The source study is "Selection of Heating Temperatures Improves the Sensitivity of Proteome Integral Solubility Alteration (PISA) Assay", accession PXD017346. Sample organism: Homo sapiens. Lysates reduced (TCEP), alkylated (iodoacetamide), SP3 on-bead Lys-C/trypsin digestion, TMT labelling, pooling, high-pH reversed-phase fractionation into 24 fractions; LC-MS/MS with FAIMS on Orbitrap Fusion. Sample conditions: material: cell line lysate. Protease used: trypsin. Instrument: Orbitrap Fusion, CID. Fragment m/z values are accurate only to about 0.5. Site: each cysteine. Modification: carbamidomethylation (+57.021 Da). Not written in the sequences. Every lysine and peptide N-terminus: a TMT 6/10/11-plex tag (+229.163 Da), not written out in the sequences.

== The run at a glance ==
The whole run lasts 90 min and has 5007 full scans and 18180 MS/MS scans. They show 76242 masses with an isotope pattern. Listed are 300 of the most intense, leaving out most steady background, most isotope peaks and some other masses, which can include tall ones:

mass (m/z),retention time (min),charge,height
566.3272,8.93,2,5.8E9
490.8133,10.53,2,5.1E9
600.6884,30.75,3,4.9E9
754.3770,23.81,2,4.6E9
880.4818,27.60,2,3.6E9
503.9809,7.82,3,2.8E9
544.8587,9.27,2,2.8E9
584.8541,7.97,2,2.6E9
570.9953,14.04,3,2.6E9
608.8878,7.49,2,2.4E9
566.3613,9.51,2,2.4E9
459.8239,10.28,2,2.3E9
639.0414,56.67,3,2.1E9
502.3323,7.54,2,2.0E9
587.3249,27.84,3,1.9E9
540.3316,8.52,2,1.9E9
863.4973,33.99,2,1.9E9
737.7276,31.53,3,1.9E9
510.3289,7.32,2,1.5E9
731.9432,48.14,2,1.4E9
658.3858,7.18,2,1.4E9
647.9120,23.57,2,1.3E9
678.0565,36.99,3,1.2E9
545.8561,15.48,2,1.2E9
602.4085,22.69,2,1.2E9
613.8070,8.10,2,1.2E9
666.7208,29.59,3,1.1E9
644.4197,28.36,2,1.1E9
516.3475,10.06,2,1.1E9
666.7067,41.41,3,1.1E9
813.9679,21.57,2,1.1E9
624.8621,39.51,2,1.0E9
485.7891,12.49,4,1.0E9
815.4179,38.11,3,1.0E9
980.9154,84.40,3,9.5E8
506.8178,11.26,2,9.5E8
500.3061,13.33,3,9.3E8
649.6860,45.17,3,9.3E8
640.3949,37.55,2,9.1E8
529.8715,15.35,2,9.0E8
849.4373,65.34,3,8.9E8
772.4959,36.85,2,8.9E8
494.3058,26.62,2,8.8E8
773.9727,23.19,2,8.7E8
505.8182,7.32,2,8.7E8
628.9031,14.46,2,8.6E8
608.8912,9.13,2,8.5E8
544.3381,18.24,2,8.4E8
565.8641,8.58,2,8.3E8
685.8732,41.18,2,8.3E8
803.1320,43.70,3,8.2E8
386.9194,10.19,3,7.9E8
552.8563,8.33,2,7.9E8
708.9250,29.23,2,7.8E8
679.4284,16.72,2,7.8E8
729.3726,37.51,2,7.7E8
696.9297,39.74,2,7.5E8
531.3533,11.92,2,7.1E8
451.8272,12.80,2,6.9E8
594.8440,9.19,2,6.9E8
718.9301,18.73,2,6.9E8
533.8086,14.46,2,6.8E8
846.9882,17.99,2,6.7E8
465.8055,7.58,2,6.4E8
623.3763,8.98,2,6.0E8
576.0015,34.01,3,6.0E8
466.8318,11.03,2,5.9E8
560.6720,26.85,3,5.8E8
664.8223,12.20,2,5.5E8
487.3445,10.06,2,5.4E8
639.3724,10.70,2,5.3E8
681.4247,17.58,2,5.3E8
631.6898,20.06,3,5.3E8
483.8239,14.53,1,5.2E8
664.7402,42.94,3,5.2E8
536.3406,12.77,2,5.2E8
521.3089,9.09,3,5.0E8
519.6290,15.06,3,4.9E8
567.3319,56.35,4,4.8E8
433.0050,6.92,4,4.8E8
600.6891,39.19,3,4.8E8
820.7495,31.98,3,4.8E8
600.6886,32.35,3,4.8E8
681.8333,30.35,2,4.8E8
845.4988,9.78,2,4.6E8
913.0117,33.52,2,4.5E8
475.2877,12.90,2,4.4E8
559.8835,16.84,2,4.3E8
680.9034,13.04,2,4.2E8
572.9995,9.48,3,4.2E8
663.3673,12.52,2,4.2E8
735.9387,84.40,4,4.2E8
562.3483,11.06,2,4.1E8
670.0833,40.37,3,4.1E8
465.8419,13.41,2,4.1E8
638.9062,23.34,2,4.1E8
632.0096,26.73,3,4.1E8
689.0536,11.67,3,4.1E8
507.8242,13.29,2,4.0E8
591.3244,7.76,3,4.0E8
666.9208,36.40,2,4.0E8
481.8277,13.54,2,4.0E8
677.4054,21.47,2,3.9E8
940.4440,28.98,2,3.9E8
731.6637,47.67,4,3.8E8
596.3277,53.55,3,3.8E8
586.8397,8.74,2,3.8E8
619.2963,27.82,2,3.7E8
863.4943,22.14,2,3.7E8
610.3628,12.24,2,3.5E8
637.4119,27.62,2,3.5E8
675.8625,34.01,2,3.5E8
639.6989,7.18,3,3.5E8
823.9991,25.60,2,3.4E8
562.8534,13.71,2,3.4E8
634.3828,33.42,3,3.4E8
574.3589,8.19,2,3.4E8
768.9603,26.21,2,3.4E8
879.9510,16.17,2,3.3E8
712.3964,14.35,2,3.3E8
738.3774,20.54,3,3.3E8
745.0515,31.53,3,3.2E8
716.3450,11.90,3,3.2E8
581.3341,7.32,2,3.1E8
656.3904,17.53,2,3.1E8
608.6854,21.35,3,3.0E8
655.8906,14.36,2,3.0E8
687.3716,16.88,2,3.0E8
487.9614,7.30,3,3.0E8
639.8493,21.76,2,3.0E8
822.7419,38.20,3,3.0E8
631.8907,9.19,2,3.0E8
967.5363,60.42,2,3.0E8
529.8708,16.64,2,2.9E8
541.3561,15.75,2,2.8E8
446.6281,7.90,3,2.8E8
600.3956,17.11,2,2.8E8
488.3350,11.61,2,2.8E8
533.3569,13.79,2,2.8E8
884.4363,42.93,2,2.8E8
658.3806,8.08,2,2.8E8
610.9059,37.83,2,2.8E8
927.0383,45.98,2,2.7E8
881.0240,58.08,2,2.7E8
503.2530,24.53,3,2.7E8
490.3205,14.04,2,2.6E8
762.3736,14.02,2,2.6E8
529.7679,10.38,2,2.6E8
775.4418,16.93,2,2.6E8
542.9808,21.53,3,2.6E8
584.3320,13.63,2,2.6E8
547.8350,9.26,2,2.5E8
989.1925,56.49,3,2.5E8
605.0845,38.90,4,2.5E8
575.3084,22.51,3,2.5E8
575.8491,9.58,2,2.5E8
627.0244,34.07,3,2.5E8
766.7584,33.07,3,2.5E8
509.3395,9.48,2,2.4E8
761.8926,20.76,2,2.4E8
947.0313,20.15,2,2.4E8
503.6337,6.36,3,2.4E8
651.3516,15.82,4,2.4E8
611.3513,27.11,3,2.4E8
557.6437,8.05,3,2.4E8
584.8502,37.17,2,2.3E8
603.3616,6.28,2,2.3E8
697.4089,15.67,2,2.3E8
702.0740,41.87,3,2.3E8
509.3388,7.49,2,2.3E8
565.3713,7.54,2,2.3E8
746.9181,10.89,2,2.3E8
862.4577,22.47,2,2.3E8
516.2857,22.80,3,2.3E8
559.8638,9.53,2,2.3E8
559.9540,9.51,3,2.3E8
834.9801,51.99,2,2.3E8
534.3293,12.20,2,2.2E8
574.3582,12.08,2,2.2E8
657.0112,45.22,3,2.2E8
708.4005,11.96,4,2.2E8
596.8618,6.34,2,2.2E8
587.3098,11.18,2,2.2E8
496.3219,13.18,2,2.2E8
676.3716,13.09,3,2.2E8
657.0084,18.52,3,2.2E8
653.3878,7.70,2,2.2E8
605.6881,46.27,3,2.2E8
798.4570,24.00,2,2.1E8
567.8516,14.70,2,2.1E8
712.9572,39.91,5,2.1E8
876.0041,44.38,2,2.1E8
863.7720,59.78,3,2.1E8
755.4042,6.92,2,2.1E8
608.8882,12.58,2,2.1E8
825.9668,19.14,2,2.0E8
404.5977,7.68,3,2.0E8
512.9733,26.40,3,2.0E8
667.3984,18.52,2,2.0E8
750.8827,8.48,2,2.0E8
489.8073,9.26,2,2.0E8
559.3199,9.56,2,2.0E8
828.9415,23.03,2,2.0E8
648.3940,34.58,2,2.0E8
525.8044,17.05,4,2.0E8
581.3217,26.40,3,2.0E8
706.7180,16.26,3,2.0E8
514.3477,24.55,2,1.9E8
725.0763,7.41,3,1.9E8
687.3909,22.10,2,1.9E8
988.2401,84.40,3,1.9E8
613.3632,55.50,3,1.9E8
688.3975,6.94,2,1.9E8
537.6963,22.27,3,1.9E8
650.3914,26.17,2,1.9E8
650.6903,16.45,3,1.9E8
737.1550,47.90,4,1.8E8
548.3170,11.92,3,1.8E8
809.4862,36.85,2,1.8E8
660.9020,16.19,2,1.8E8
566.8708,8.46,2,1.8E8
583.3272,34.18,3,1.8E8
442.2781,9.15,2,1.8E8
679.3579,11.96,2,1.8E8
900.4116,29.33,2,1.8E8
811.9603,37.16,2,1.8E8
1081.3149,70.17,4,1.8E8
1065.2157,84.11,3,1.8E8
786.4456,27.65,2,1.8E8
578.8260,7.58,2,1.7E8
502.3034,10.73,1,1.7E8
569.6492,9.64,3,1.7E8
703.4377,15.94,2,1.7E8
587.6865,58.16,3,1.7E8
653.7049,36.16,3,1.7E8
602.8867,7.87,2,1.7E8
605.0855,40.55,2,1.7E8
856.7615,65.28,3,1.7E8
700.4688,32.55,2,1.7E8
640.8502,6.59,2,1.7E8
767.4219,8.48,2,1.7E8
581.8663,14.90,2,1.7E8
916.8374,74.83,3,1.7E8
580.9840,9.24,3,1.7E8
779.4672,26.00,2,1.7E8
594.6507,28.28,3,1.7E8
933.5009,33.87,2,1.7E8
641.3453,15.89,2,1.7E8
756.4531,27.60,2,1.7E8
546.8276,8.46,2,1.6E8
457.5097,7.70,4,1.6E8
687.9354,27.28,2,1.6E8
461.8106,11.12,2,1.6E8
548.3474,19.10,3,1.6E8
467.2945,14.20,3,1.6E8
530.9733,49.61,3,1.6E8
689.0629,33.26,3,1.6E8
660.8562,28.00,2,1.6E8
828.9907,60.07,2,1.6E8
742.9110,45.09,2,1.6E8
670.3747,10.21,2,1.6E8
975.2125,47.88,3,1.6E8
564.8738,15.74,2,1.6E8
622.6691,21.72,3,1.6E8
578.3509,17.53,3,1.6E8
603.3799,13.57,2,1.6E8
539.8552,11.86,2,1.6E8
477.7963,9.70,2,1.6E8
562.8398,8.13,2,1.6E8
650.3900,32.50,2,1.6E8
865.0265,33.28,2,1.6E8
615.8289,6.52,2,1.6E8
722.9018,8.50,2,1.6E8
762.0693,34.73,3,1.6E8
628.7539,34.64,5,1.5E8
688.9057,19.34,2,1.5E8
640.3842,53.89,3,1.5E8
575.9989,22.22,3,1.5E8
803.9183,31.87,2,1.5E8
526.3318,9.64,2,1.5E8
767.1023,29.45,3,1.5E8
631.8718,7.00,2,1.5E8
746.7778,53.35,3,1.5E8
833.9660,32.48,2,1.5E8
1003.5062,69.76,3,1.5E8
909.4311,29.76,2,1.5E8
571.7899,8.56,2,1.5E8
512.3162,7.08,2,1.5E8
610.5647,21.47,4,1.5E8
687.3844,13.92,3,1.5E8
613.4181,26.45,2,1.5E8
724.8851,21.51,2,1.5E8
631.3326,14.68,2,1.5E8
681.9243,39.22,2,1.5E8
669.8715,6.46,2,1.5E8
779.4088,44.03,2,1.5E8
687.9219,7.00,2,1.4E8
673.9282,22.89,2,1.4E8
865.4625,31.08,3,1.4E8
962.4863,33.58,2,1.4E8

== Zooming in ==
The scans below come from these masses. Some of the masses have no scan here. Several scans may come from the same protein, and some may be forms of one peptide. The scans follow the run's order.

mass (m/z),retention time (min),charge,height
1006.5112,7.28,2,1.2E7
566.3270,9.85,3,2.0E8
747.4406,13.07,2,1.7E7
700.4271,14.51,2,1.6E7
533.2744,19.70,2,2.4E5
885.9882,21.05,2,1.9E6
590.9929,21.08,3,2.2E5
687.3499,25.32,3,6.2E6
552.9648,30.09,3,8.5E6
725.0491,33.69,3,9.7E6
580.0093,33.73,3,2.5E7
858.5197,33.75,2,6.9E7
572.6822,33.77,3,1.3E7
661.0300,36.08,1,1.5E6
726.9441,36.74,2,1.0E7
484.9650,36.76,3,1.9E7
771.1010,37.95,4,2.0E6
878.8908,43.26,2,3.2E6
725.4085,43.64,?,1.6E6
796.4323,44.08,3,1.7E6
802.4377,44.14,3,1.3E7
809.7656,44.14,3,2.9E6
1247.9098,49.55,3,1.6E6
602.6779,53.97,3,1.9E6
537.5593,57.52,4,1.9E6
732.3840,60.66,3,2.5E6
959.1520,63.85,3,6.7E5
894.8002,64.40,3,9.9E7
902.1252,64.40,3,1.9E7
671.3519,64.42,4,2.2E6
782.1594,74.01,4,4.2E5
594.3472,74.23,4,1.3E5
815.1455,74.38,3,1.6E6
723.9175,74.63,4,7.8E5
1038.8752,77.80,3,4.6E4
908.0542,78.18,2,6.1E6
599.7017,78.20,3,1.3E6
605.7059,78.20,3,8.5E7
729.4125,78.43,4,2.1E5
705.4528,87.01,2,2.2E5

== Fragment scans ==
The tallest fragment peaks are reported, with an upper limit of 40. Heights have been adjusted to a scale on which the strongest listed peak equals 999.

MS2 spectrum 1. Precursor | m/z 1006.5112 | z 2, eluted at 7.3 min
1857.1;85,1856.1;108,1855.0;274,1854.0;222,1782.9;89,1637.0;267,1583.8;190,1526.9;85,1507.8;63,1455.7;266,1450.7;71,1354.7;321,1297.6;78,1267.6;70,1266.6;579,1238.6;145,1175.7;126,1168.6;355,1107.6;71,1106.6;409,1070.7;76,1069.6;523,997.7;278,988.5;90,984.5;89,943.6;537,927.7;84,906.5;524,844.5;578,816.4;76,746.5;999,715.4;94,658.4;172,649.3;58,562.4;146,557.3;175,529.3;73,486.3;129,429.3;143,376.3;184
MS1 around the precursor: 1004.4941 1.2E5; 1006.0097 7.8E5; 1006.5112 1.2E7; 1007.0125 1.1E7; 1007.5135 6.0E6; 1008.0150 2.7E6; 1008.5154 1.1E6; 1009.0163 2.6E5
Marked peaks:
376.3,y1+ +K
562.4,y3+ +GE
746.5,y5+ +PS
906.5,y6+ +C
1069.6,y7+ +Y
1168.6,y8+ +V
1297.6,y9+ +E
1354.7,y10+ +G
1455.7,y11+ +T
1526.9,y12+ +A
1583.8,y13+ +G
429.3,b2+ +AQ
486.3,b3+ +G
557.3,b4+ +A
658.4,b5+ +T
715.4,b6+ +G
844.5,b7+ +E
943.6,b8+ +V
1106.6,b9+ +Y
1266.6,b10+ +C
1450.7,b12+ +PS
1507.8,b13+ +G
1637.0,b14+ +E
529.3,a4+
816.4,a7+
1238.6,a10+
997.7,precursor-H2O++
1070.7,y7+ iso1
1107.6,b9+ iso1
1267.6,b10+ iso1
Candidates, best first: {"AQGATGEVYCPSGEK": "very strong, 99%"}

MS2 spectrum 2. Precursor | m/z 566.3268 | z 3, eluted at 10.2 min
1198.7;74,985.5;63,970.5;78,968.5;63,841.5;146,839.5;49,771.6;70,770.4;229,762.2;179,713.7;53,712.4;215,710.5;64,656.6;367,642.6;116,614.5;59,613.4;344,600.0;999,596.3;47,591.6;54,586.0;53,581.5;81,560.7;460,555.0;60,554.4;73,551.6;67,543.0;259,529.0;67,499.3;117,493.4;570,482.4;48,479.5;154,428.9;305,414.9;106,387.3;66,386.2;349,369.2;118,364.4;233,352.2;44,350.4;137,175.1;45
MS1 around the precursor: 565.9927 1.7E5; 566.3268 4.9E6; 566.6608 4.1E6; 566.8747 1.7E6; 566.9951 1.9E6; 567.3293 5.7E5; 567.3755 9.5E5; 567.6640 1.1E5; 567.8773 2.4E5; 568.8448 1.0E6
Marked peaks:
175.1,y1+ +R
386.2,y3+ +PN
499.3,y4+ +I
613.4,y5+ +N
712.4,y6+ +V
841.5,y7+ +E
970.5,y8+ +E
364.4,b4++
428.9,b5++ +E
985.5,b6+ +E
493.4,b6++
543.0,b7++ +V
762.2,b11++
369.2,y3-NH3+
596.3,y5-NH3+
581.5,b3-NH3+
710.5,b4-NH3+
839.5,b5-NH3+
968.5,b6-NH3+
600.0,b8++ or y10++
656.6,y11++ or b9++
560.7,precursor-H2O+++
387.3,y3+ iso1
614.5,y5+ iso1
Candidates, best first: {"RLVEEEVNIPNR": "strong, 90%"}

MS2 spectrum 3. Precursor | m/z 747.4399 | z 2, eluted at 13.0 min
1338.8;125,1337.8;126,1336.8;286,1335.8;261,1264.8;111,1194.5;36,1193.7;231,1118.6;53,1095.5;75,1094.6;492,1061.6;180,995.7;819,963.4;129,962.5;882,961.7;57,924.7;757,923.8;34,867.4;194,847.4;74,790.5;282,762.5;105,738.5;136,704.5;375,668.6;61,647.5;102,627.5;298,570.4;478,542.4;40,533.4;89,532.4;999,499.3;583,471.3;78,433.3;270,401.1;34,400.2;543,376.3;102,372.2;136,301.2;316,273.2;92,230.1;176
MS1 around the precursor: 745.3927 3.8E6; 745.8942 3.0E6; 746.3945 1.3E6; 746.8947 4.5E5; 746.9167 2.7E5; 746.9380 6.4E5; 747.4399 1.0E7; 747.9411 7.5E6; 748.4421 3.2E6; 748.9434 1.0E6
Marked peaks:
376.3,y1+ +K
433.3,y2+ +G
532.4,y3+ +V
647.5,y4+ +D
704.5,y5+ +G
867.4,y6+ +Y
924.7,y7+ +G
995.7,y8+ +A
1094.6,y9+ +V
1193.7,y10+ +V
301.2,b1+ +A
400.2,b2+ +V
499.3,b3+ +V
570.4,b4+ +A
627.5,b5+ +G
790.5,b6+ +Y
847.4,b7+ +G
962.5,b8+ +D
1061.6,b9+ +V
1118.6,b10+ +G
273.2,a1+
372.2,a2+
471.3,a3+
542.4,a4+
762.5,a6+
738.5,precursor-H2O++
401.1,b2+ iso1
533.4,y3+ iso1
963.4,b8+ iso1
1095.5,y9+ iso1
Candidates, best first: {"AVVAGYGDVGK": "very strong, 99%"}

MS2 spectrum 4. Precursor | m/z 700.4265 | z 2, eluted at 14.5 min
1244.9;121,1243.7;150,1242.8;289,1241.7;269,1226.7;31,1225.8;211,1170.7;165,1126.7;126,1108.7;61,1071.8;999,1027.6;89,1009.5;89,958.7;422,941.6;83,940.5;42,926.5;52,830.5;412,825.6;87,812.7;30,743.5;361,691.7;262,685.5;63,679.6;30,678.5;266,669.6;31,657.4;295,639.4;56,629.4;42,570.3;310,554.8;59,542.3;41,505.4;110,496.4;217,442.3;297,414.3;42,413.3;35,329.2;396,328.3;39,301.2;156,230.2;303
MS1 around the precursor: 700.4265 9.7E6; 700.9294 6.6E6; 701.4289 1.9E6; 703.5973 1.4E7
Marked peaks:
743.5,y7+
830.5,y8+ +S
958.7,y9+ +Q
1071.8,y10+ +L
329.2,b1+ +V
442.3,b2+ +L
570.3,b3+ +Q
657.4,b4+ +S
825.6,b6+ +PA
926.5,b7+ +T
1027.6,b8+ +T
1126.7,b9+ +V
1225.8,b10+ +V
940.5,y9-H2O+
941.6,y9-NH3+
639.4,b4-H2O+
1009.5,b8-H2O+
1108.7,b9-H2O+
301.2,a1+
414.3,a2+
542.3,a3+
691.7,precursor-H2O++
1226.7,b10+ iso1
Candidates, best first: {"VLQSPATTVVR": "very strong, 99%"}

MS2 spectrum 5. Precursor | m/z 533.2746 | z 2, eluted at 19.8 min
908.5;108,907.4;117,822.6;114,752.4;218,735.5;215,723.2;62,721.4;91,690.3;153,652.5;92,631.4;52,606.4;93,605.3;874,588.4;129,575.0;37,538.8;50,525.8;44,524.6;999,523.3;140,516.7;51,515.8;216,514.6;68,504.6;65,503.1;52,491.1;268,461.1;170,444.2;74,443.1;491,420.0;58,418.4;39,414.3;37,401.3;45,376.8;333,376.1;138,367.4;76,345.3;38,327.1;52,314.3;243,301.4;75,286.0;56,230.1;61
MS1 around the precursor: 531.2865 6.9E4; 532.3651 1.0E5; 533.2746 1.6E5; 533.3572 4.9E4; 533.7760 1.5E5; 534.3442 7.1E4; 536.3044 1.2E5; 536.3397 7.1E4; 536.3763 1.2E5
Marked peaks: -
Candidates, best first: not identified

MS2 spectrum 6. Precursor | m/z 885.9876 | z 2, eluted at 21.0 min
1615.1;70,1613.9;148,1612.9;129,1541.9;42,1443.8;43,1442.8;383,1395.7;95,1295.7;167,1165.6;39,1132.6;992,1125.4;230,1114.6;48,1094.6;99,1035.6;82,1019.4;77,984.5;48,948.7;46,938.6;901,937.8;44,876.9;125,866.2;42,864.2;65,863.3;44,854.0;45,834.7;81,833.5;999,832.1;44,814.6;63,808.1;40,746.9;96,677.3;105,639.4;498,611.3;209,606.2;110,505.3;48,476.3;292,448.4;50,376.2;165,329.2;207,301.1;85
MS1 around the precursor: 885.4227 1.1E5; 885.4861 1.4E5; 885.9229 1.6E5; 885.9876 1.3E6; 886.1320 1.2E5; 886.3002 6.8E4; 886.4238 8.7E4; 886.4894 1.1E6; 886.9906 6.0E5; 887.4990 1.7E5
Marked peaks:
376.2,y1+ +K
505.3,y2+ +E
606.2,y3+ +T
677.3,y4+ +A
833.5,y6+ +GV
948.7,y7+ +D
1035.6,y8+ +S
1132.6,y9+ +P
1295.7,y10+ +Y
1442.8,y11+ +F
329.2,b1+ +V
476.3,b2+ +F
639.4,b3+ +Y
938.6,b6+ +PSD
1094.6,b8+ +GV
1165.6,b9+ +A
1395.7,b11+ +TE
1114.6,y9-H2O+
301.1,a1+
448.4,a2+
611.3,a3+
876.9,precursor-H2O++
1443.8,y11+ iso1
Candidates, best first: {"VFYPSDGVATEK": "very strong, 99%"}

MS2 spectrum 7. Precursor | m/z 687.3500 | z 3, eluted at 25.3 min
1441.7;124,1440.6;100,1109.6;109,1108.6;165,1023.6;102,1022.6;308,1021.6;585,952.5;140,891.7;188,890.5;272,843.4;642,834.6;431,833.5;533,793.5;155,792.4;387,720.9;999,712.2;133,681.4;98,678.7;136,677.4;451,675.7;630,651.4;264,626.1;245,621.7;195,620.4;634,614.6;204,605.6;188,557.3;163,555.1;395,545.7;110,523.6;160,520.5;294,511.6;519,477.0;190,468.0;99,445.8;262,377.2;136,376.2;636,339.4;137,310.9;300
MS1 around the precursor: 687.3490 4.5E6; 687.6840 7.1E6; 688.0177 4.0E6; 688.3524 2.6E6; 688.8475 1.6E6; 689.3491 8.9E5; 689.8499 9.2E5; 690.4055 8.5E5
Marked peaks:
376.2,y1+ +K
620.4,y3+ +PF
310.9,y3++
677.4,y4+ +G
339.4,y4++
792.4,y5+ +D
952.5,y6+ +C
477.0,y6++
520.5,y7++ +S
614.6,y9++ +GM
557.3,b3+ +QAQ
833.5,b5+ +YL
890.5,b6+ +G
445.8,b6++
1021.6,b7+ +M
511.6,b7++
1108.6,b8+ +S
555.1,b8++
1440.6,b11+ +CDG
720.9,b11++
843.4,b13++ +PF
681.4,precursor-H2O+++
377.2,y1+ iso1
793.5,y5+ iso1
891.7,b6+ iso1
1022.6,b7+ iso1
1109.6,b8+ iso1
Candidates, best first: {"QAQYLGMSCDGPFK": "very strong, 99%"}

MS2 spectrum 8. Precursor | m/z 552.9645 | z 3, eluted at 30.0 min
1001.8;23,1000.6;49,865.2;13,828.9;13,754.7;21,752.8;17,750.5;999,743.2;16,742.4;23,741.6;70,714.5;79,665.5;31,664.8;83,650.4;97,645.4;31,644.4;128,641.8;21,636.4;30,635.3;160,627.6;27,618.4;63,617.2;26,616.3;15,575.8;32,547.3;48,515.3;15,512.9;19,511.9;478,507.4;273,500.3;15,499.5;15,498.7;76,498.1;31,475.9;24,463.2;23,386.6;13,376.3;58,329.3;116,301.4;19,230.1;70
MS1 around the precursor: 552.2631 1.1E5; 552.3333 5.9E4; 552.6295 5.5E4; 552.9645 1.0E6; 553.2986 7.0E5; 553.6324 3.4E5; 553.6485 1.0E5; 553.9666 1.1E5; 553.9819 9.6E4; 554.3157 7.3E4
Marked peaks:
376.3,y1+ +K
635.3,y3+ +QM
664.8,y8++
329.3,b1+ +V
515.3,b2+ +W
644.4,b3+ +E
511.9,b6++ +QID[+21.9819]
575.8,b7++ +Q
618.4,y3-NH3+
507.4,y6++ or y2+
636.4,y3+ iso1
645.4,b3+ iso1
Candidates, best first: {"VWEQIDQMK with a sodium ion in place of a proton (+21.982 Da); the site is not settled": "strong, 90%"}

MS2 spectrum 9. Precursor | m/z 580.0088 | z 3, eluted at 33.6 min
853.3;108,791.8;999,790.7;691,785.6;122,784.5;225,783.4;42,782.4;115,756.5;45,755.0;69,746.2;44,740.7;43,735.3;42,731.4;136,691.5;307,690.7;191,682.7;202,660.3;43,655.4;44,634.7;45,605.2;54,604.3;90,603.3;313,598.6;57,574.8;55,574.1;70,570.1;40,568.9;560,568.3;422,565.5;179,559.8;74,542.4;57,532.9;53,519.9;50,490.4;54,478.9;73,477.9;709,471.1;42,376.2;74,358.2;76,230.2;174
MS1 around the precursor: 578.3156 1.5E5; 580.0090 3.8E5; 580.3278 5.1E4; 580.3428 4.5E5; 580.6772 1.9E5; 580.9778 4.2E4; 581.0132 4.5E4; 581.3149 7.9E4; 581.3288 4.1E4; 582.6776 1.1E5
Marked peaks:
376.2,y1+ +K
490.4,y2+ +N
603.3,y3+ +I
477.9,y6++ +TID[+21.9819]
690.7,y10++
471.1,b2+ +QL
655.4,b4+ +AL
784.5,b5+ +E
568.3,b8++ +TID[+21.9819]
604.3,y3+ iso1
785.6,b5+ iso1
Candidates, best first: {"QLALETIDINK plus a sodium ion in place of a proton (+21.982 Da), site not determined": "strong, 90%"}

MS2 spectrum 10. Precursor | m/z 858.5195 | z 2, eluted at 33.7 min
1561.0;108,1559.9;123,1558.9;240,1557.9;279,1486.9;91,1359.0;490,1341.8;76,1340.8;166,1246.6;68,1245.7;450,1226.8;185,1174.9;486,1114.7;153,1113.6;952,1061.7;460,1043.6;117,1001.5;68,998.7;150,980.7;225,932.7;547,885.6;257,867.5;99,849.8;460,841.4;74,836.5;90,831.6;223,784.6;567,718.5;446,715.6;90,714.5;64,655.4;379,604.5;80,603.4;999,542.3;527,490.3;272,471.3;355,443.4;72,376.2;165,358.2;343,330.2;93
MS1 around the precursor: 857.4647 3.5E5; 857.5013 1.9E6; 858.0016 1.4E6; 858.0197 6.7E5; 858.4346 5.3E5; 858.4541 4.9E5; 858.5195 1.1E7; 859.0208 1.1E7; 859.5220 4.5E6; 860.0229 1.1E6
Compared with scan 9, the neutral mass is about 21.98 Da lighter. Recurring here: scan 9's b2+, b4+, b5+, y1+, y2+ and y3+.
Marked peaks:
376.2,y1+ +K
490.3,y2+ +N
603.4,y3+ +I
718.5,y4+ +D
831.6,y5+ +I
932.7,y6+ +T
1061.7,y7+ +E
1174.9,y8+ +L
1245.7,y9+ +A
1359.0,y10+ +L
358.2,b1+ +Q
471.3,b2+ +L
542.3,b3+ +A
655.4,b4+ +L
784.6,b5+ +E
885.6,b6+ +T
998.7,b7+ +I
1113.6,b8+ +D
1226.8,b9+ +I
1340.8,b10+ +N
1043.6,y7-H2O+
867.5,b6-H2O+
980.7,b7-H2O+
330.2,a1+
443.4,a2+
849.8,precursor-H2O++
604.5,y3+ iso1
1114.7,b8+ iso1
1246.6,y9+ iso1
Candidates, best first: {"QLALETIDINK": "very strong, 99%"}

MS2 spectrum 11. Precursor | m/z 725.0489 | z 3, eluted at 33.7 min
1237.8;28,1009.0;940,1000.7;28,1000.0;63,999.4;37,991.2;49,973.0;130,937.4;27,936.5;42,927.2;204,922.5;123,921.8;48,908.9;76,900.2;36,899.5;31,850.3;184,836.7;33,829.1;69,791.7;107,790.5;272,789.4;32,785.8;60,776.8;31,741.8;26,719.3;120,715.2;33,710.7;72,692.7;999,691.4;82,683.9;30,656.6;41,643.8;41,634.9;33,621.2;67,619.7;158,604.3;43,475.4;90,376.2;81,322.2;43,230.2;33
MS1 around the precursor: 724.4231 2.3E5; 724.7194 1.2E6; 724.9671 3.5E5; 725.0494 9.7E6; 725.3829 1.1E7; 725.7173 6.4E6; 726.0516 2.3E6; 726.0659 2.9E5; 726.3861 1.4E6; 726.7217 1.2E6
Marked peaks:
376.2,y1+ +K
475.4,y2+ +V
691.4,y4+ +SE
790.5,y5+ +V
1237.8,y10+
619.7,y10++
829.1,y14++
921.8,y15++ +W
789.4,b5+
936.5,b6+ +F
741.8,b12++
850.3,b14++ +SE
899.5,b15++ +V
692.7,b11++ or y11++
719.3,precursor-H2O+++
937.4,b6+ iso1
Candidates, best first: {"TWSQGFPGGVDVSEVK plus a sodium ion in place of a proton (+21.982 Da), site not determined": "strong, 90%"}

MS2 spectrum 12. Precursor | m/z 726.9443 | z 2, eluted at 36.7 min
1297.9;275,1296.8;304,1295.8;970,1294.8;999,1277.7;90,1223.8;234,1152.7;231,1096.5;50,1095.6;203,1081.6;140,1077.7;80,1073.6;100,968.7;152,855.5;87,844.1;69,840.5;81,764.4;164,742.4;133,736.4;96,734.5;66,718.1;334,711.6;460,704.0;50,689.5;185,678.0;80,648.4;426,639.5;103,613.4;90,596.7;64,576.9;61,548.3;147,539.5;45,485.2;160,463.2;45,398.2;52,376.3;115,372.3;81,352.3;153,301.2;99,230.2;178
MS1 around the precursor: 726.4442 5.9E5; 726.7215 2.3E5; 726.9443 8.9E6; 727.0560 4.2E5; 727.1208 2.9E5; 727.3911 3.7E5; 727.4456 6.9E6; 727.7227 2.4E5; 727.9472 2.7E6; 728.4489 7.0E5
Marked peaks:
376.3,y1+ +K
463.2,y2+ +S
689.5,y4+ +LL
840.5,y5+ +E[+21.9819]
968.7,y6+ +Q
1081.6,y7+ +L
1152.7,y8+ +A
576.9,y8++
301.2,b1+ +A
372.3,b2+ +A
485.2,b3+ +L
613.4,b4+ +Q
764.4,b5+ +E[+21.9819]
1077.7,b8+ +LLS
736.4,a5+
718.1,precursor-H2O++
Candidates, best first: {"AALQELLSK + a sodium ion in place of a proton (+21.982 Da) (site open)": "strong, 90%"}

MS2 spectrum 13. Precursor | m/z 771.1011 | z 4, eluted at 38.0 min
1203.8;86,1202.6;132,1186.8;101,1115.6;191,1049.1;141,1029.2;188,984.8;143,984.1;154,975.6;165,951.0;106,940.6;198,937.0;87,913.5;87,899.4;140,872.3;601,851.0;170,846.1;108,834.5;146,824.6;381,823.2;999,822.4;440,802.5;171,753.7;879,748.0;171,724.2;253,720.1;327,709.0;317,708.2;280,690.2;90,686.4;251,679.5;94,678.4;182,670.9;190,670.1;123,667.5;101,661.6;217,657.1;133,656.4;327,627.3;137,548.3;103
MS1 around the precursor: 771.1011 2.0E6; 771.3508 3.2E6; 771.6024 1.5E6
Marked peaks:
678.4,y5+
822.4,y13++
872.3,y14++ +V
940.6,y15++ +H
984.1,y16++ +S
656.4,y16+++
753.7,y18+++ +YE
823.2,b4+
1115.6,b6+ +YE
720.1,b9++ +SHV
690.2,b3-H2O+
708.2,b3+ or y11++
1202.6,b7+ or b17++
679.5,y5+ iso1
Candidates, best first: {"EYWDYESHVVEWGNQDDYQLVR, carrying a sodium ion in place of a proton (+21.982 Da) at an undetermined site": "weak, 40%"}

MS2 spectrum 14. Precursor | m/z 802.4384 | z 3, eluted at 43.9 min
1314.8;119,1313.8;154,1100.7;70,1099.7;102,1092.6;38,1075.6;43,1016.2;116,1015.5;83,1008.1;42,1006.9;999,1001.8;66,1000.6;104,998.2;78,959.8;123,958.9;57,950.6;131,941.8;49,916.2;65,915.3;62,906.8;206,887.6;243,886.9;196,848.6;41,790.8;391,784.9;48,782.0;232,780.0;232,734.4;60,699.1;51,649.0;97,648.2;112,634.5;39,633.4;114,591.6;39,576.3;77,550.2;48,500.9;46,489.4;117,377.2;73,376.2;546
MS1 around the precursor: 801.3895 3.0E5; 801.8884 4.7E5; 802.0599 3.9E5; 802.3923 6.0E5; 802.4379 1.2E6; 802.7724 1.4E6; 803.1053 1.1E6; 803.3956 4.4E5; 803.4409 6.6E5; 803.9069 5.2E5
Marked peaks:
376.2,y1+ +K
489.4,y2+ +I
576.3,y3+ +S
633.4,y4+ +G
734.4,y5+ +T
848.6,y6+ +N
1092.6,y8+ +DE
1000.6,b7+
1099.7,b8+ +V
1313.8,b10+ +TI
886.9,b14++
958.9,b16++ +GS
1015.5,b17++ +I
1075.6,y8-NH3+
1006.9,b17-H2O++
377.2,y1+ iso1
634.5,y4+ iso1
1100.7,b8+ iso1
1314.8,b10+ iso1
Candidates, best first: {"LTDPTGWVTIDENTGSIK": "very strong, 99%"}

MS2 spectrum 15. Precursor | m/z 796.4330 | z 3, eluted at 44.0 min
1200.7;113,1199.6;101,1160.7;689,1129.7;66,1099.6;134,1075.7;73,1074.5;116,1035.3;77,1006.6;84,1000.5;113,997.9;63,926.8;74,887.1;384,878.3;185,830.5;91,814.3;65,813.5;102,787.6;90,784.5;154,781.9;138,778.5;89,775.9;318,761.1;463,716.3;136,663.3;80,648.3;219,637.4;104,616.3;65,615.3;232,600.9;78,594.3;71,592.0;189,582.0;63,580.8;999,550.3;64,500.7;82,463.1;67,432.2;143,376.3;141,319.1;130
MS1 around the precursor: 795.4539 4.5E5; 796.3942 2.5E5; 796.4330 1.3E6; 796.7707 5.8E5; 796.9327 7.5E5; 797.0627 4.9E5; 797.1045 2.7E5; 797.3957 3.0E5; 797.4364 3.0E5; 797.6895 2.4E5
Compared with scan 14, this peptide measures about 18.02 Da lighter. Shared peaks include that scan's b7+, b8+, b14++ and y1+. Moved by the same mass, divided by the ion's charge: that scan's b17++ to 1006.6, y4+ to 615.3, y5+ to 716.3, y6+ to 830.5, y8+ to 1074.5.
Marked peaks:
376.3,y1+ +K
615.3,y4+ +GS[-18.0106]I
716.3,y5+ +T
830.5,y6+ +N
1074.5,y8+ +DE
594.3,y9++ +I
787.6,y12++ +WVT
1000.5,b7+
500.7,b7++
1099.6,b8+ +V
550.3,b8++
1200.7,b9+ +T
600.9,b9++
887.1,b14++
1006.6,b17++ +GS[-18.0106]I
813.5,y6-NH3+
778.5,y12-H2O++
592.0,b9-H2O++
648.3,b10-H2O++
616.3,y4+ iso1
1075.7,y8+ iso1
Candidates, best first: {"LTDPTGWVTIDENTGS[-18.0106]IK": "moderate, 75%", "LTDPTGWVTIDENT[-18.0106]GSIK": "very weak, 10%"}

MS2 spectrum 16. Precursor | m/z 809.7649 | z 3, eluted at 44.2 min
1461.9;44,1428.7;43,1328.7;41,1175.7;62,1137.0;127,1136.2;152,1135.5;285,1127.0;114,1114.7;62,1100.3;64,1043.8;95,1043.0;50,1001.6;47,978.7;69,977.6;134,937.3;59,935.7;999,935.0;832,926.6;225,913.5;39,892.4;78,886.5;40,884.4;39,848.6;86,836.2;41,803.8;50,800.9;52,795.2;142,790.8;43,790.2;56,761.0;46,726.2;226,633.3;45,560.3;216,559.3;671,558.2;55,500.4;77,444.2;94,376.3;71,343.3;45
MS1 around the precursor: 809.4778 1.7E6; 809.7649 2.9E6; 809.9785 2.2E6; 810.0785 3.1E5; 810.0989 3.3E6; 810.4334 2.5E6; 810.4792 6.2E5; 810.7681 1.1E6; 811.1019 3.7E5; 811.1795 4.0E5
Compared with scan 14, the neutral mass is about 21.98 Da heavier. Shared peaks include scan 14's y1+, y4+ and y6+. Moved by the same mass: that scan's y8+ to 1114.7.
Marked peaks:
376.3,y1+ +K
633.3,y4+ +GSI
848.6,y6+ +NT
977.6,y7+ +E
1114.7,y8+ +D[+21.9819]
1328.7,y10+ +TI
836.2,y13++ +GWV
886.5,y14++ +T
935.0,y15++ +P
1043.0,y17++ +TD
343.3,b1+ +L
444.2,b2+ +T
559.3,b3+ +D
726.2,b11++
803.8,precursor-H2O+++
560.3,b3+ iso1
978.7,y7+ iso1
Candidates, best first: {"LTDPTGWVTIDENTGSIK with a sodium ion in place of a proton (+21.982 Da) (unlocalised)": "strong, 90%"}

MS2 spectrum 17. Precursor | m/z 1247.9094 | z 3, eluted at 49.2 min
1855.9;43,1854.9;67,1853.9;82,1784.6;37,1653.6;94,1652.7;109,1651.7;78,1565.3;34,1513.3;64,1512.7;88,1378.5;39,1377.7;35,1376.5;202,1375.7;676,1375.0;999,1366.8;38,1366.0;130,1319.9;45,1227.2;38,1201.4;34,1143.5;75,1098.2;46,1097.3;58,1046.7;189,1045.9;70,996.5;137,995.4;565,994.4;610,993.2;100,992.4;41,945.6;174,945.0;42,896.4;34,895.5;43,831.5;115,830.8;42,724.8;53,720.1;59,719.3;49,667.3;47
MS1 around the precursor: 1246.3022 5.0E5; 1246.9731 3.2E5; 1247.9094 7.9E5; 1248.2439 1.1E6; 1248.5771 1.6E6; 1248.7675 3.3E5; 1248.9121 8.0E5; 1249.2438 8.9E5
Marked peaks:
719.3,y6+
992.4,y9+ +GTD
1378.5,y12+ +CLL
1651.7,y14+ +SW
1853.9,y16+ +SD
1375.0,y22++
994.4,b6+
724.8,b8++ +PK
830.8,b10++ +PD
945.0,b12++ +LD
1045.9,b14++ +SD
1375.7,b19++
1512.7,b22++ +GTD
1366.0,y22-H2O++ or y22-NH3++
1854.9,y16+ iso1
Candidates, best first: {"EEMEMDPKPDLDSDSWCLLGTDSCRPSL": "strong, 90%"}

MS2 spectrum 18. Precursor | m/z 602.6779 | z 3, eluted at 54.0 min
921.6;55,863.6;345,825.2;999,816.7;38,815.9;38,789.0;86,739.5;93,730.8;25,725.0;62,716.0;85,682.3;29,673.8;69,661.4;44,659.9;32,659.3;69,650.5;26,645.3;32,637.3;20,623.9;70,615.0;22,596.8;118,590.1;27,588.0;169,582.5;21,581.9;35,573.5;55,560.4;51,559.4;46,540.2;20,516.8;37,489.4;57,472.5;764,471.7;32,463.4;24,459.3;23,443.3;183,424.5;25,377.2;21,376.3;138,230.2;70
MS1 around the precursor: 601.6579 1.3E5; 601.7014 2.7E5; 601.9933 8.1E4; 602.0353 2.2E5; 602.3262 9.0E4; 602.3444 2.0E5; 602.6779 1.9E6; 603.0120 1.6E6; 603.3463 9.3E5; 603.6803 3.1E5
Marked peaks:
376.3,y1+ +K
489.4,y2+ +I
560.4,y3+ +A
661.4,y4+ +T
921.6,y6+ +FL
682.3,y10++
739.5,y11++ +N
443.3,b2+ +VN
516.8,b7++
623.9,b9++ +LT
716.0,b11++ +AI
596.8,precursor-H2O+++
377.2,y1+ iso1
Candidates, best first: {"VNFGTDFLTAIK with a sodium ion in place of a proton (+21.982 Da); the site is not settled": "strong, 90%"}

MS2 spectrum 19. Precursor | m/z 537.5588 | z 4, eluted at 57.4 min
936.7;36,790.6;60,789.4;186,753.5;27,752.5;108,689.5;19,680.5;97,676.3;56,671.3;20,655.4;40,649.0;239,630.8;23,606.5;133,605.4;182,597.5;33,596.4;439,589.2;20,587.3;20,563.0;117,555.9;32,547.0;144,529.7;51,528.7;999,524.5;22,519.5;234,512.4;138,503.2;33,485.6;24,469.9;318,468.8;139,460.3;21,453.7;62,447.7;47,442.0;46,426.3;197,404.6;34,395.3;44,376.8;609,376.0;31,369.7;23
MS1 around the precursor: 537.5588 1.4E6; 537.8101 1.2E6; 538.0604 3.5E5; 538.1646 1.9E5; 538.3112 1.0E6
Marked peaks:
655.4,y4+
752.5,y5+ +P
376.8,y5++
426.3,y6++ +V
469.9,y7++ +S
519.5,y8++ +V
563.0,y9++ +S
676.3,b4+
789.4,b5+ +I
468.8,b6++ +F
512.4,b7++ +S
555.9,b8++ +S
605.4,b9++ +V
649.0,b10++ +S
547.0,b8-H2O++
596.4,b9-H2O++
753.5,y5+ iso1
790.6,b5+ iso1
Candidates, best first: {"FSPDIFSSVSVPPS[-18.0106]LK": "moderate, 80%"}

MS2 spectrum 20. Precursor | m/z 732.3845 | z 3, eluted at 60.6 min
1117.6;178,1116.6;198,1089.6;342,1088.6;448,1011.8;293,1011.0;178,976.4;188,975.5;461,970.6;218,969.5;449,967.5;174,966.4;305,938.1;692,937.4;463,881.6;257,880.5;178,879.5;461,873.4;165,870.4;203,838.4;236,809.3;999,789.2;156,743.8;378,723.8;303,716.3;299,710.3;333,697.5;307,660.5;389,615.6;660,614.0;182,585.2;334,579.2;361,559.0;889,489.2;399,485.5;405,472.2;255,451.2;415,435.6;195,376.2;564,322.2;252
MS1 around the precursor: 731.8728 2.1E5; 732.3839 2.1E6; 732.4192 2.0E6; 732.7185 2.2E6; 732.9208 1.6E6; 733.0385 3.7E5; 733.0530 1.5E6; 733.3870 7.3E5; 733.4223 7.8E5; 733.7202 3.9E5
Marked peaks:
322.2,y2+ +FR
451.2,y3+ +E
579.2,y4+ +Q
710.3,y5+ +M
838.4,y6+ +Q
966.4,y7+ +Q
614.0,y9++ +FL
660.5,b4+
870.4,b6+ +PI
969.5,b7+ +V
1116.6,b8+ +F
559.0,b8++
615.6,b9++ +L
743.8,b11++ +QQ
809.3,b12++ +M
873.4,b13++ +Q
937.4,b14++ +E
1011.0,b15++ +F
967.5,y7+ iso1
970.6,b7+ iso1
Candidates, best first: {"DVSEPIVFLQQMQEFR": "very strong, 99%"}

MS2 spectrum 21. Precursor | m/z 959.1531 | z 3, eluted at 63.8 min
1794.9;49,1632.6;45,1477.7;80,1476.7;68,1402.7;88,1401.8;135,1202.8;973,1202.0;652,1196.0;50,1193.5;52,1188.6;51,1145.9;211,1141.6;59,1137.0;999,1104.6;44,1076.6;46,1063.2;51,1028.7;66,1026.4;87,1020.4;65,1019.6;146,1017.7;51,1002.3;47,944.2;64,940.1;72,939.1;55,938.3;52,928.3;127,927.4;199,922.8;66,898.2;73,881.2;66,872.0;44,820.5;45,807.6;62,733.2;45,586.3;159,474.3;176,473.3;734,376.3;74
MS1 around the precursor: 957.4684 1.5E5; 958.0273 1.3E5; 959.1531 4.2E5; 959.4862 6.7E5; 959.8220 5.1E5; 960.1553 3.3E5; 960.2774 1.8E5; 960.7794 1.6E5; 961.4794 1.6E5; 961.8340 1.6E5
Marked peaks:
376.3,y1+ +K
473.3,y2+ +P
586.3,y3+ +L
820.5,y5+ +SF
927.4,b5+
1401.8,b9+
1794.9,b12+ +TEY
898.2,b12++
1028.7,b14++ +TC
1145.9,b16++ +SF
1202.0,b17++ +L
1019.6,b14-H2O++
1137.0,b16-H2O++
474.3,y2+ iso1
928.3,b5+ iso1
1402.7,b9+ iso1
Candidates, best first: {"AWNYYPYTITEYTCSFLPK": "strong, 90%"}

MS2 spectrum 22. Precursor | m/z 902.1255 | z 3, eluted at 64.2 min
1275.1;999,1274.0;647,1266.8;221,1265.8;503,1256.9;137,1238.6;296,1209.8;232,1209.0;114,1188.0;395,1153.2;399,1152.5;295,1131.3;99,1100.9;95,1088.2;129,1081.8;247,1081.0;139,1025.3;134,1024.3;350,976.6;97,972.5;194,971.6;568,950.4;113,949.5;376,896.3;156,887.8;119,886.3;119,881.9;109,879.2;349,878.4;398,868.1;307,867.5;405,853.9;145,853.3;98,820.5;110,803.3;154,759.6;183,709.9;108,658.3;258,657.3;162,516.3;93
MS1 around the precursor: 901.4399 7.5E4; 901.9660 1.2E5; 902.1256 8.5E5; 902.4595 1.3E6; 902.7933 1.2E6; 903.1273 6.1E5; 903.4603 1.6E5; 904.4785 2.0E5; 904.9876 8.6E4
Marked peaks: -
Candidates, best first: no peptide assigned

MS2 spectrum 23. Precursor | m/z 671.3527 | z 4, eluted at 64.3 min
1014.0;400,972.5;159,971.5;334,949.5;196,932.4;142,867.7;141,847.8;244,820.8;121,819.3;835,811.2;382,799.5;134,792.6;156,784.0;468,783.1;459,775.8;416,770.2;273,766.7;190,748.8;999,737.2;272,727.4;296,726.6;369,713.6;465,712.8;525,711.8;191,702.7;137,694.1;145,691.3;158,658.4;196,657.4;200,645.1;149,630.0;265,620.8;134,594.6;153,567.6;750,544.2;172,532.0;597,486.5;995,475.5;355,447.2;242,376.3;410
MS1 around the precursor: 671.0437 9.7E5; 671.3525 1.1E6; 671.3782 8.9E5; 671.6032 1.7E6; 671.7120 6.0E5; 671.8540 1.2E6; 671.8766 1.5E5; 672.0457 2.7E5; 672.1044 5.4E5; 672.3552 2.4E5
Marked peaks:
971.5,y8+
486.5,y8++
594.6,y10++ +SE
630.0,y11++ +A
711.8,y12++ +Y
775.8,y13++ +Q
811.2,y14++ +A
867.7,y15++ +L
544.2,b3+ +TNV
657.4,b4+ +L
949.5,b6+ +YE
712.8,b10++
748.8,b11++ +A
620.8,y11-H2O++
783.1,b12-H2O++
932.4,y16++ or b6-NH3+
972.5,y8+ iso1
Candidates, best first: {"TNVLYELAQYASEPSEQELLR": "very strong, 99%"}

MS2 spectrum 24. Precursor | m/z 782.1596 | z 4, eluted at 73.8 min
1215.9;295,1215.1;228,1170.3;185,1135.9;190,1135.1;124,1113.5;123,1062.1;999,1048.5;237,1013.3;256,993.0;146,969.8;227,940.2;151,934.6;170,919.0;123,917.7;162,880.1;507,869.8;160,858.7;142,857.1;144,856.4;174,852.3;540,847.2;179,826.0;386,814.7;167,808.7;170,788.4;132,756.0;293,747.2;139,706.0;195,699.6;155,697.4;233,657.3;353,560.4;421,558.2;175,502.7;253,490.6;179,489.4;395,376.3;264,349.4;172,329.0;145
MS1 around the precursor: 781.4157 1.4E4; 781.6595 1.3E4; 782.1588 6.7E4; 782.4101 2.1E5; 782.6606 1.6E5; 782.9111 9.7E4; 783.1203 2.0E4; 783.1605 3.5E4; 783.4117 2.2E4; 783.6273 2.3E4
Marked peaks:
376.3,y1+ +K
489.4,y2+ +I
560.4,y3+ +A
697.4,y4+ +H
349.4,y4++
502.7,y6++ +FC
858.7,y12++
969.8,y14++ +AE[+21.9819]
1048.5,y16++ +AS
699.6,y16+++
1113.5,y17++ +E
558.2,b3+ +SQI
657.3,b4+ +V
788.4,b5+ +M
706.0,b11++
940.2,b15++
1135.1,b18++ +QDF
1215.1,b19++ +C
857.1,y20+++ or y5+
Candidates, best first: {"SQIVMLEASAENILQQDFCHAIK with a sodium ion in place of a proton (+21.982 Da) (unlocalised)": "strong, 90%"}

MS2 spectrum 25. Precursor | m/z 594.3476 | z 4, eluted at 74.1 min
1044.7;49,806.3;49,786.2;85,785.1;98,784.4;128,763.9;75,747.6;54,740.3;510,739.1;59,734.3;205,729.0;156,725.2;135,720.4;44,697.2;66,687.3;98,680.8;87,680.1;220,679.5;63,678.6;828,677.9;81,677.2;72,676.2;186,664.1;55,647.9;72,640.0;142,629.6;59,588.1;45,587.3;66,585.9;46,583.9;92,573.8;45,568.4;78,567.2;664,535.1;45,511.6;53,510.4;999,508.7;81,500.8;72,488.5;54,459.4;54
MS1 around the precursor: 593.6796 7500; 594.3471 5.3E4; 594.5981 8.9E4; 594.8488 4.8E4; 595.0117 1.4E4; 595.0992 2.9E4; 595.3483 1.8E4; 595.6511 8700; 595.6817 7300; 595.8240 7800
Marked peaks:
510.4,y9++
680.1,y12++ +PLE
567.2,y15+++ +ALR
676.2,b4+
747.6,b5+ +A
508.7,b7++ +LR
678.6,b10++ +PLE
729.0,b11++ +T
677.2,b4+ iso1
Candidates, best first: {"GIFEALRPLETLPVEGLIR with a sodium ion in place of a proton (+21.982 Da); the site is not settled": "weak, 40%"}

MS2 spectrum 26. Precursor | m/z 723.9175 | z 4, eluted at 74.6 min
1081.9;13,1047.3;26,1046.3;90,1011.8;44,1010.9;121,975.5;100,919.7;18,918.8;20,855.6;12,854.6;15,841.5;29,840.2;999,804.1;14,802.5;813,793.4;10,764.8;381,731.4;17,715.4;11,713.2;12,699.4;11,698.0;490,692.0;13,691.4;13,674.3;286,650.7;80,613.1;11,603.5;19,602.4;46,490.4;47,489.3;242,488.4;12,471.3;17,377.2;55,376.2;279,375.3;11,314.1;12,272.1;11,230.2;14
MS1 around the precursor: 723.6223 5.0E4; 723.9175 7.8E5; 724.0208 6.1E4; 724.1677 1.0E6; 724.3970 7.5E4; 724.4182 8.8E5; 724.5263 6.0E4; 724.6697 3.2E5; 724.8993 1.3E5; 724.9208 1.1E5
Marked peaks:
376.2,y1+ +K
489.3,y2+ +L
602.4,y3+ +L
802.5,y5+ +AE
698.0,y11++
975.5,b17++
1010.9,b18++ +A
1046.3,b19++ +A
377.2,y1+ iso1
490.4,y2+ iso1
603.5,y3+ iso1
Candidates, best first: {"DDQVTVIGAGVTLHEALAAAELLK": "strong, 90%"}

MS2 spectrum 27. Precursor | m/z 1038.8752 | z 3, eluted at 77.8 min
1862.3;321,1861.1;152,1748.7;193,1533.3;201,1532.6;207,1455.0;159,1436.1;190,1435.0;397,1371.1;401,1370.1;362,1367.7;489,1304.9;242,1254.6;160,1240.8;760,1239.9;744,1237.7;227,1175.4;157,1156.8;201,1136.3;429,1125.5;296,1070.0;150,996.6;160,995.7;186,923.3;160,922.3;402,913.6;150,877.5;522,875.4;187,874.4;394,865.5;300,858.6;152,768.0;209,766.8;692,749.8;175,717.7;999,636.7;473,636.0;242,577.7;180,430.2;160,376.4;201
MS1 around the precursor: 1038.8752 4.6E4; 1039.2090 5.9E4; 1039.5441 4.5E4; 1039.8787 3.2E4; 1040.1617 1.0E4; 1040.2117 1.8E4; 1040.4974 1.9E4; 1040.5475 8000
Marked peaks:
376.4,y1+ +K
636.7,y3+ +EM
877.5,y5+ +QI
1125.5,y7+ +FT
1254.6,y8+ +E
1367.7,y9+ +I
1455.0,y10+ +S
717.7,b11++
1532.6,b12+ +V
766.8,b12++
874.4,b14++ +QS
1861.1,b15+ +I
995.7,b16++ +E
1239.9,b20++
1304.9,b21++ +E
1370.1,b22++ +M
1237.7,y8-NH3+
865.5,b14-H2O++
922.3,b15-H2O++
Candidates, best first: {"TENQISSLEAMVQSIEFTQIEMK": "strong, 90%"}

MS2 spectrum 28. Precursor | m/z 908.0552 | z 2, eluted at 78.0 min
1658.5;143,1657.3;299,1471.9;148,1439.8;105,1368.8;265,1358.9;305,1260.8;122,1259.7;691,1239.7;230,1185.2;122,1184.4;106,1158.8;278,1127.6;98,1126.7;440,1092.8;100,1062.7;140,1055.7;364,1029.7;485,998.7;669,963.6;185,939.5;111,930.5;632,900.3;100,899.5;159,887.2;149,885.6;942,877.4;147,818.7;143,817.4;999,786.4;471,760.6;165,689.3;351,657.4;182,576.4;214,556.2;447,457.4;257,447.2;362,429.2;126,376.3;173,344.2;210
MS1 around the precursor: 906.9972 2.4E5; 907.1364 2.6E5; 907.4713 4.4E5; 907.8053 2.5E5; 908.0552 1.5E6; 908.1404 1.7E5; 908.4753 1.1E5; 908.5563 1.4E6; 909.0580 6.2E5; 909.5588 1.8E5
Marked peaks:
376.3,y1+ +K
447.2,y2+ +A
576.4,y3+ +E
689.3,y4+ +L
760.6,y5+ +A
817.4,y6+ +G
930.5,y7+ +L
1029.7,y8+ +V
1158.8,y9+ +E
1259.7,y10+ +T
1358.9,y11+ +V
1471.9,y12+ +L
344.2,b1+ +N
457.4,b2+ +L
556.2,b3+ +V
657.4,b4+ +T
786.4,b5+ +E
885.6,b6+ +V
998.7,b7+ +L
1055.7,b8+ +G
1126.7,b9+ +A
1239.7,b10+ +L
1368.8,b11+ +E
1439.8,b12+ +A
429.2,a2+ or y2-H2O+
1127.6,b9+ iso1
1260.8,y10+ iso1
Candidates, best first: {"NLVTEVLGALEAK": "very strong, 99%"}

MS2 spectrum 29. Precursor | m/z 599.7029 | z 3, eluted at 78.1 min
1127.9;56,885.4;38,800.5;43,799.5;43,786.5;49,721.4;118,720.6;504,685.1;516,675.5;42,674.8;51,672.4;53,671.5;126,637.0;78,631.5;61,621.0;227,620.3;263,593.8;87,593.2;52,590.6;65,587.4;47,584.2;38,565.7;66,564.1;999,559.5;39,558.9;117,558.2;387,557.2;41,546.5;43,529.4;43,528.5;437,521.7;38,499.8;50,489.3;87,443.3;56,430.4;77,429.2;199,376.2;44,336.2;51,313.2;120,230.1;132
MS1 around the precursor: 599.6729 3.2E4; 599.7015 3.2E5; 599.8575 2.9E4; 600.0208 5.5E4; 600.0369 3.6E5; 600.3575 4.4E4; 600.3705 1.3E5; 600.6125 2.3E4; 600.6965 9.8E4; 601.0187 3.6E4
Marked peaks:
376.2,y1+ +K
558.2,y3+ +E[-18.0106]A
671.5,y4+ +L
336.2,y4++
799.5,y6+ +GA
786.5,b5+
885.4,b6+ +V
443.3,b6++
499.8,b7++ +L
564.1,b9++ +GA
620.3,b10++ +L
429.2,a2+ or y2-H2O+
528.5,b8++ or a3+
593.8,precursor-H2O+++
672.4,y4+ iso1
Candidates, best first: {"NLVTEVLGALE[-18.0106]AK": "weak, 45%"}

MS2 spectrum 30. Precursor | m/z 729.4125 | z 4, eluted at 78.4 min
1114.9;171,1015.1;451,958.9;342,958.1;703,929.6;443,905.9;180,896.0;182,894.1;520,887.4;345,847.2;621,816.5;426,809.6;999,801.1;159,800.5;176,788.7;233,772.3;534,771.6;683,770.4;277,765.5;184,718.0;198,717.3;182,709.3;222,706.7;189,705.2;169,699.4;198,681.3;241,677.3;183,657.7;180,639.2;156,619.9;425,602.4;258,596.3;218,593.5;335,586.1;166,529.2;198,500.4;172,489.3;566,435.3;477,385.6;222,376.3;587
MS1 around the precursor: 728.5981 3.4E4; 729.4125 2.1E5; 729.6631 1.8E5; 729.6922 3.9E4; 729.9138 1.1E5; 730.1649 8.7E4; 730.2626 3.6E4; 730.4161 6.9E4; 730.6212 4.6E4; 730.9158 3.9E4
Relative to scan 26, this peptide measures about 21.98 Da heavier. Recurring here: that scan's y1+, y2+ and y3+.
Marked peaks:
376.3,y1+ +K
489.3,y2+ +L
602.4,y3+ +L
765.5,y12++
816.5,y13++ +T
958.1,y17++
639.2,y17+++
1114.9,y20++ +TVI
887.4,b6+
770.4,b5-H2O+
809.6,b14-H2O++
529.2,y8++ or b8++
894.1,b15++ or y15++
929.6,b16++ or y16++
Candidates, best first: {"DDQVTVIGAGVTLHEALAAAELLK with a sodium ion in place of a proton (+21.982 Da); the site is not settled": "strong, 90%"}

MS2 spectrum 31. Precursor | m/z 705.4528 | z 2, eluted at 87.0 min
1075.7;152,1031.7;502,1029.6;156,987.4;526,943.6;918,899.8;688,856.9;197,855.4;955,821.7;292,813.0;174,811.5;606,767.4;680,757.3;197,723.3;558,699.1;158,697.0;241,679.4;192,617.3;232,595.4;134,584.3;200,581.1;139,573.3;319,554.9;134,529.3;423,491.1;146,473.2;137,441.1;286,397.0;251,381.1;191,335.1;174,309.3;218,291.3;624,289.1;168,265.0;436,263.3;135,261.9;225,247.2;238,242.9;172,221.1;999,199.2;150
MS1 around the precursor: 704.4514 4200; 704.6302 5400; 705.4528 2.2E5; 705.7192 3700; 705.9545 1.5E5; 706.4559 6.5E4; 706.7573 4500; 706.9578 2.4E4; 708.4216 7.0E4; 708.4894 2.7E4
Marked peaks: -
Candidates, best first: not identified

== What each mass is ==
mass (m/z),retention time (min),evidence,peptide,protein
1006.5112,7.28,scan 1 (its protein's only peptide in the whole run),AQGATGEVYCPSGEK,IRF2BPL (rests on one peptide)
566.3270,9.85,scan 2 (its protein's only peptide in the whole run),RLVEEEVNIPNR,MAT2B (rests on one peptide)
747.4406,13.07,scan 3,AVVAGYGDVGK,AHCY
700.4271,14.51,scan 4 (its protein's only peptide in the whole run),VLQSPATTVVR,PNPT1 (rests on one peptide)
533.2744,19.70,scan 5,no label,-
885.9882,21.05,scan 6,VFYPSDGVATEK,TKT
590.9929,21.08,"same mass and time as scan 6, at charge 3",VFYPSDGVATEK,TKT
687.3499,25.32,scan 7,QAQYLGMSCDGPFK,AHCY
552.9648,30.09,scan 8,VWEQIDQMK with a sodium ion in place of a proton (+21.982 Da) (unlocalised),DYNC1H1
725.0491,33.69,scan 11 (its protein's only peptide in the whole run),"TWSQGFPGGVDVSEVK and a sodium ion in place of a proton (+21.982 Da), position not fixed by the fragments",TOM1L1 (rests on one peptide)
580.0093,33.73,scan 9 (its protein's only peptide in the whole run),"QLALETIDINK and a sodium ion in place of a proton (+21.982 Da), position not fixed by the fragments",SF3A2 (rests on one peptide)
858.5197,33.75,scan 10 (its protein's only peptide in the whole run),QLALETIDINK,SF3A2 (rests on one peptide)
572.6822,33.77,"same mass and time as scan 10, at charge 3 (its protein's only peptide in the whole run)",QLALETIDINK,SF3A2 (rests on one peptide)
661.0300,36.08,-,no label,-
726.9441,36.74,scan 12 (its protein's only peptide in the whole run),"AALQELLSK and a sodium ion in place of a proton (+21.982 Da), position not fixed by the fragments",RPS25 (rests on one peptide)
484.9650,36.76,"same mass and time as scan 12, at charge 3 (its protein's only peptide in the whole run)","AALQELLSK plus a sodium ion in place of a proton (+21.982 Da), site not determined",RPS25 (rests on one peptide)
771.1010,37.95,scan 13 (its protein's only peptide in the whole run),EYWDYESHVVEWGNQDDYQLVR with a sodium ion in place of a proton (+21.982 Da) (unlocalised) (only a guess),"CSNK2A1 (or a close relative), if the peptide is right (rests on one peptide)"
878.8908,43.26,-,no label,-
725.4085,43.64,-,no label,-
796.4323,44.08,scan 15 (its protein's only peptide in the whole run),LTDPTGWVTIDENTGS[-18.0106]IK (site uncertain),DSC2 (rests on one peptide)
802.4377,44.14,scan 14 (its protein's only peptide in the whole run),LTDPTGWVTIDENTGSIK,DSC2 (rests on one peptide)
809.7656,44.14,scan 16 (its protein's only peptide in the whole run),LTDPTGWVTIDENTGSIK with a sodium ion in place of a proton (+21.982 Da); the site is not settled,DSC2 (rests on one peptide)
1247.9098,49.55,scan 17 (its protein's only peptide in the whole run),EEMEMDPKPDLDSDSWCLLGTDSCRPSL,NEK9 (rests on one peptide)
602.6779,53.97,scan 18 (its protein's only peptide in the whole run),"VNFGTDFLTAIK, carrying a sodium ion in place of a proton (+21.982 Da) at an undetermined site",TBCE (rests on one peptide)
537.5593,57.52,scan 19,FSPDIFSSVSVPPS[-18.0106]LK (uncertain),"EDC4, if the peptide is right"
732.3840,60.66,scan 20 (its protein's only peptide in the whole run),DVSEPIVFLQQMQEFR,TRIM13 (rests on one peptide)
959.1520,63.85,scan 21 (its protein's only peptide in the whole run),AWNYYPYTITEYTCSFLPK,PITPNC1 (rests on one peptide)
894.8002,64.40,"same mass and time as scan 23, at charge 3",TNVLYELAQYASEPSEQELLR,POR
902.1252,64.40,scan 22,no label,-
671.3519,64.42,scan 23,TNVLYELAQYASEPSEQELLR,POR
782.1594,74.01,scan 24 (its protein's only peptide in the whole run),SQIVMLEASAENILQQDFCHAIK with a sodium ion in place of a proton (+21.982 Da); the site is not settled,PNPT1 (rests on one peptide)
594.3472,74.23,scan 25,"GIFEALRPLETLPVEGLIR and a sodium ion in place of a proton (+21.982 Da), position not fixed by the fragments (only a guess)","DYNC1H1, if the peptide is right"
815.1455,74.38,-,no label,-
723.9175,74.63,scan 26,DDQVTVIGAGVTLHEALAAAELLK,TKT
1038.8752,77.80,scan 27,TENQISSLEAMVQSIEFTQIEMK,CHMP6
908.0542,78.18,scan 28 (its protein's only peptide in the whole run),NLVTEVLGALEAK,REEP6 (rests on one peptide)
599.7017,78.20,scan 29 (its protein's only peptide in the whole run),NLVTEVLGALE[-18.0106]AK (only a guess),"REEP6, if the peptide is right (rests on one peptide)"
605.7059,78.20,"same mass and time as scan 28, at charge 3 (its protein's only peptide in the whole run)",NLVTEVLGALEAK,REEP6 (rests on one peptide)
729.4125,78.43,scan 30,DDQVTVIGAGVTLHEALAAAELLK with a sodium ion in place of a proton (+21.982 Da) (unlocalised),TKT
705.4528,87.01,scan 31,no label,-

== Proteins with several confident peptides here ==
- Scans 3 and 7: 2 peptides of Adenosylhomocysteinase (AHCY, P23526). These scans cover residues 216-226 and 413-426 of its 432 residues.
- Scans 4 and 24: 2 peptides of Polyribonucleotide nucleotidyltransferase 1, mitochondrial (PNPT1, Q8TCS8). These scans cover residues 224-246 and 751-761 of its 783 residues.
- Scans 6, 26 and 30: 2 peptides of Transketolase (TKT, P29401). These scans cover residues 445-456 and 500-523 of its 623 residues.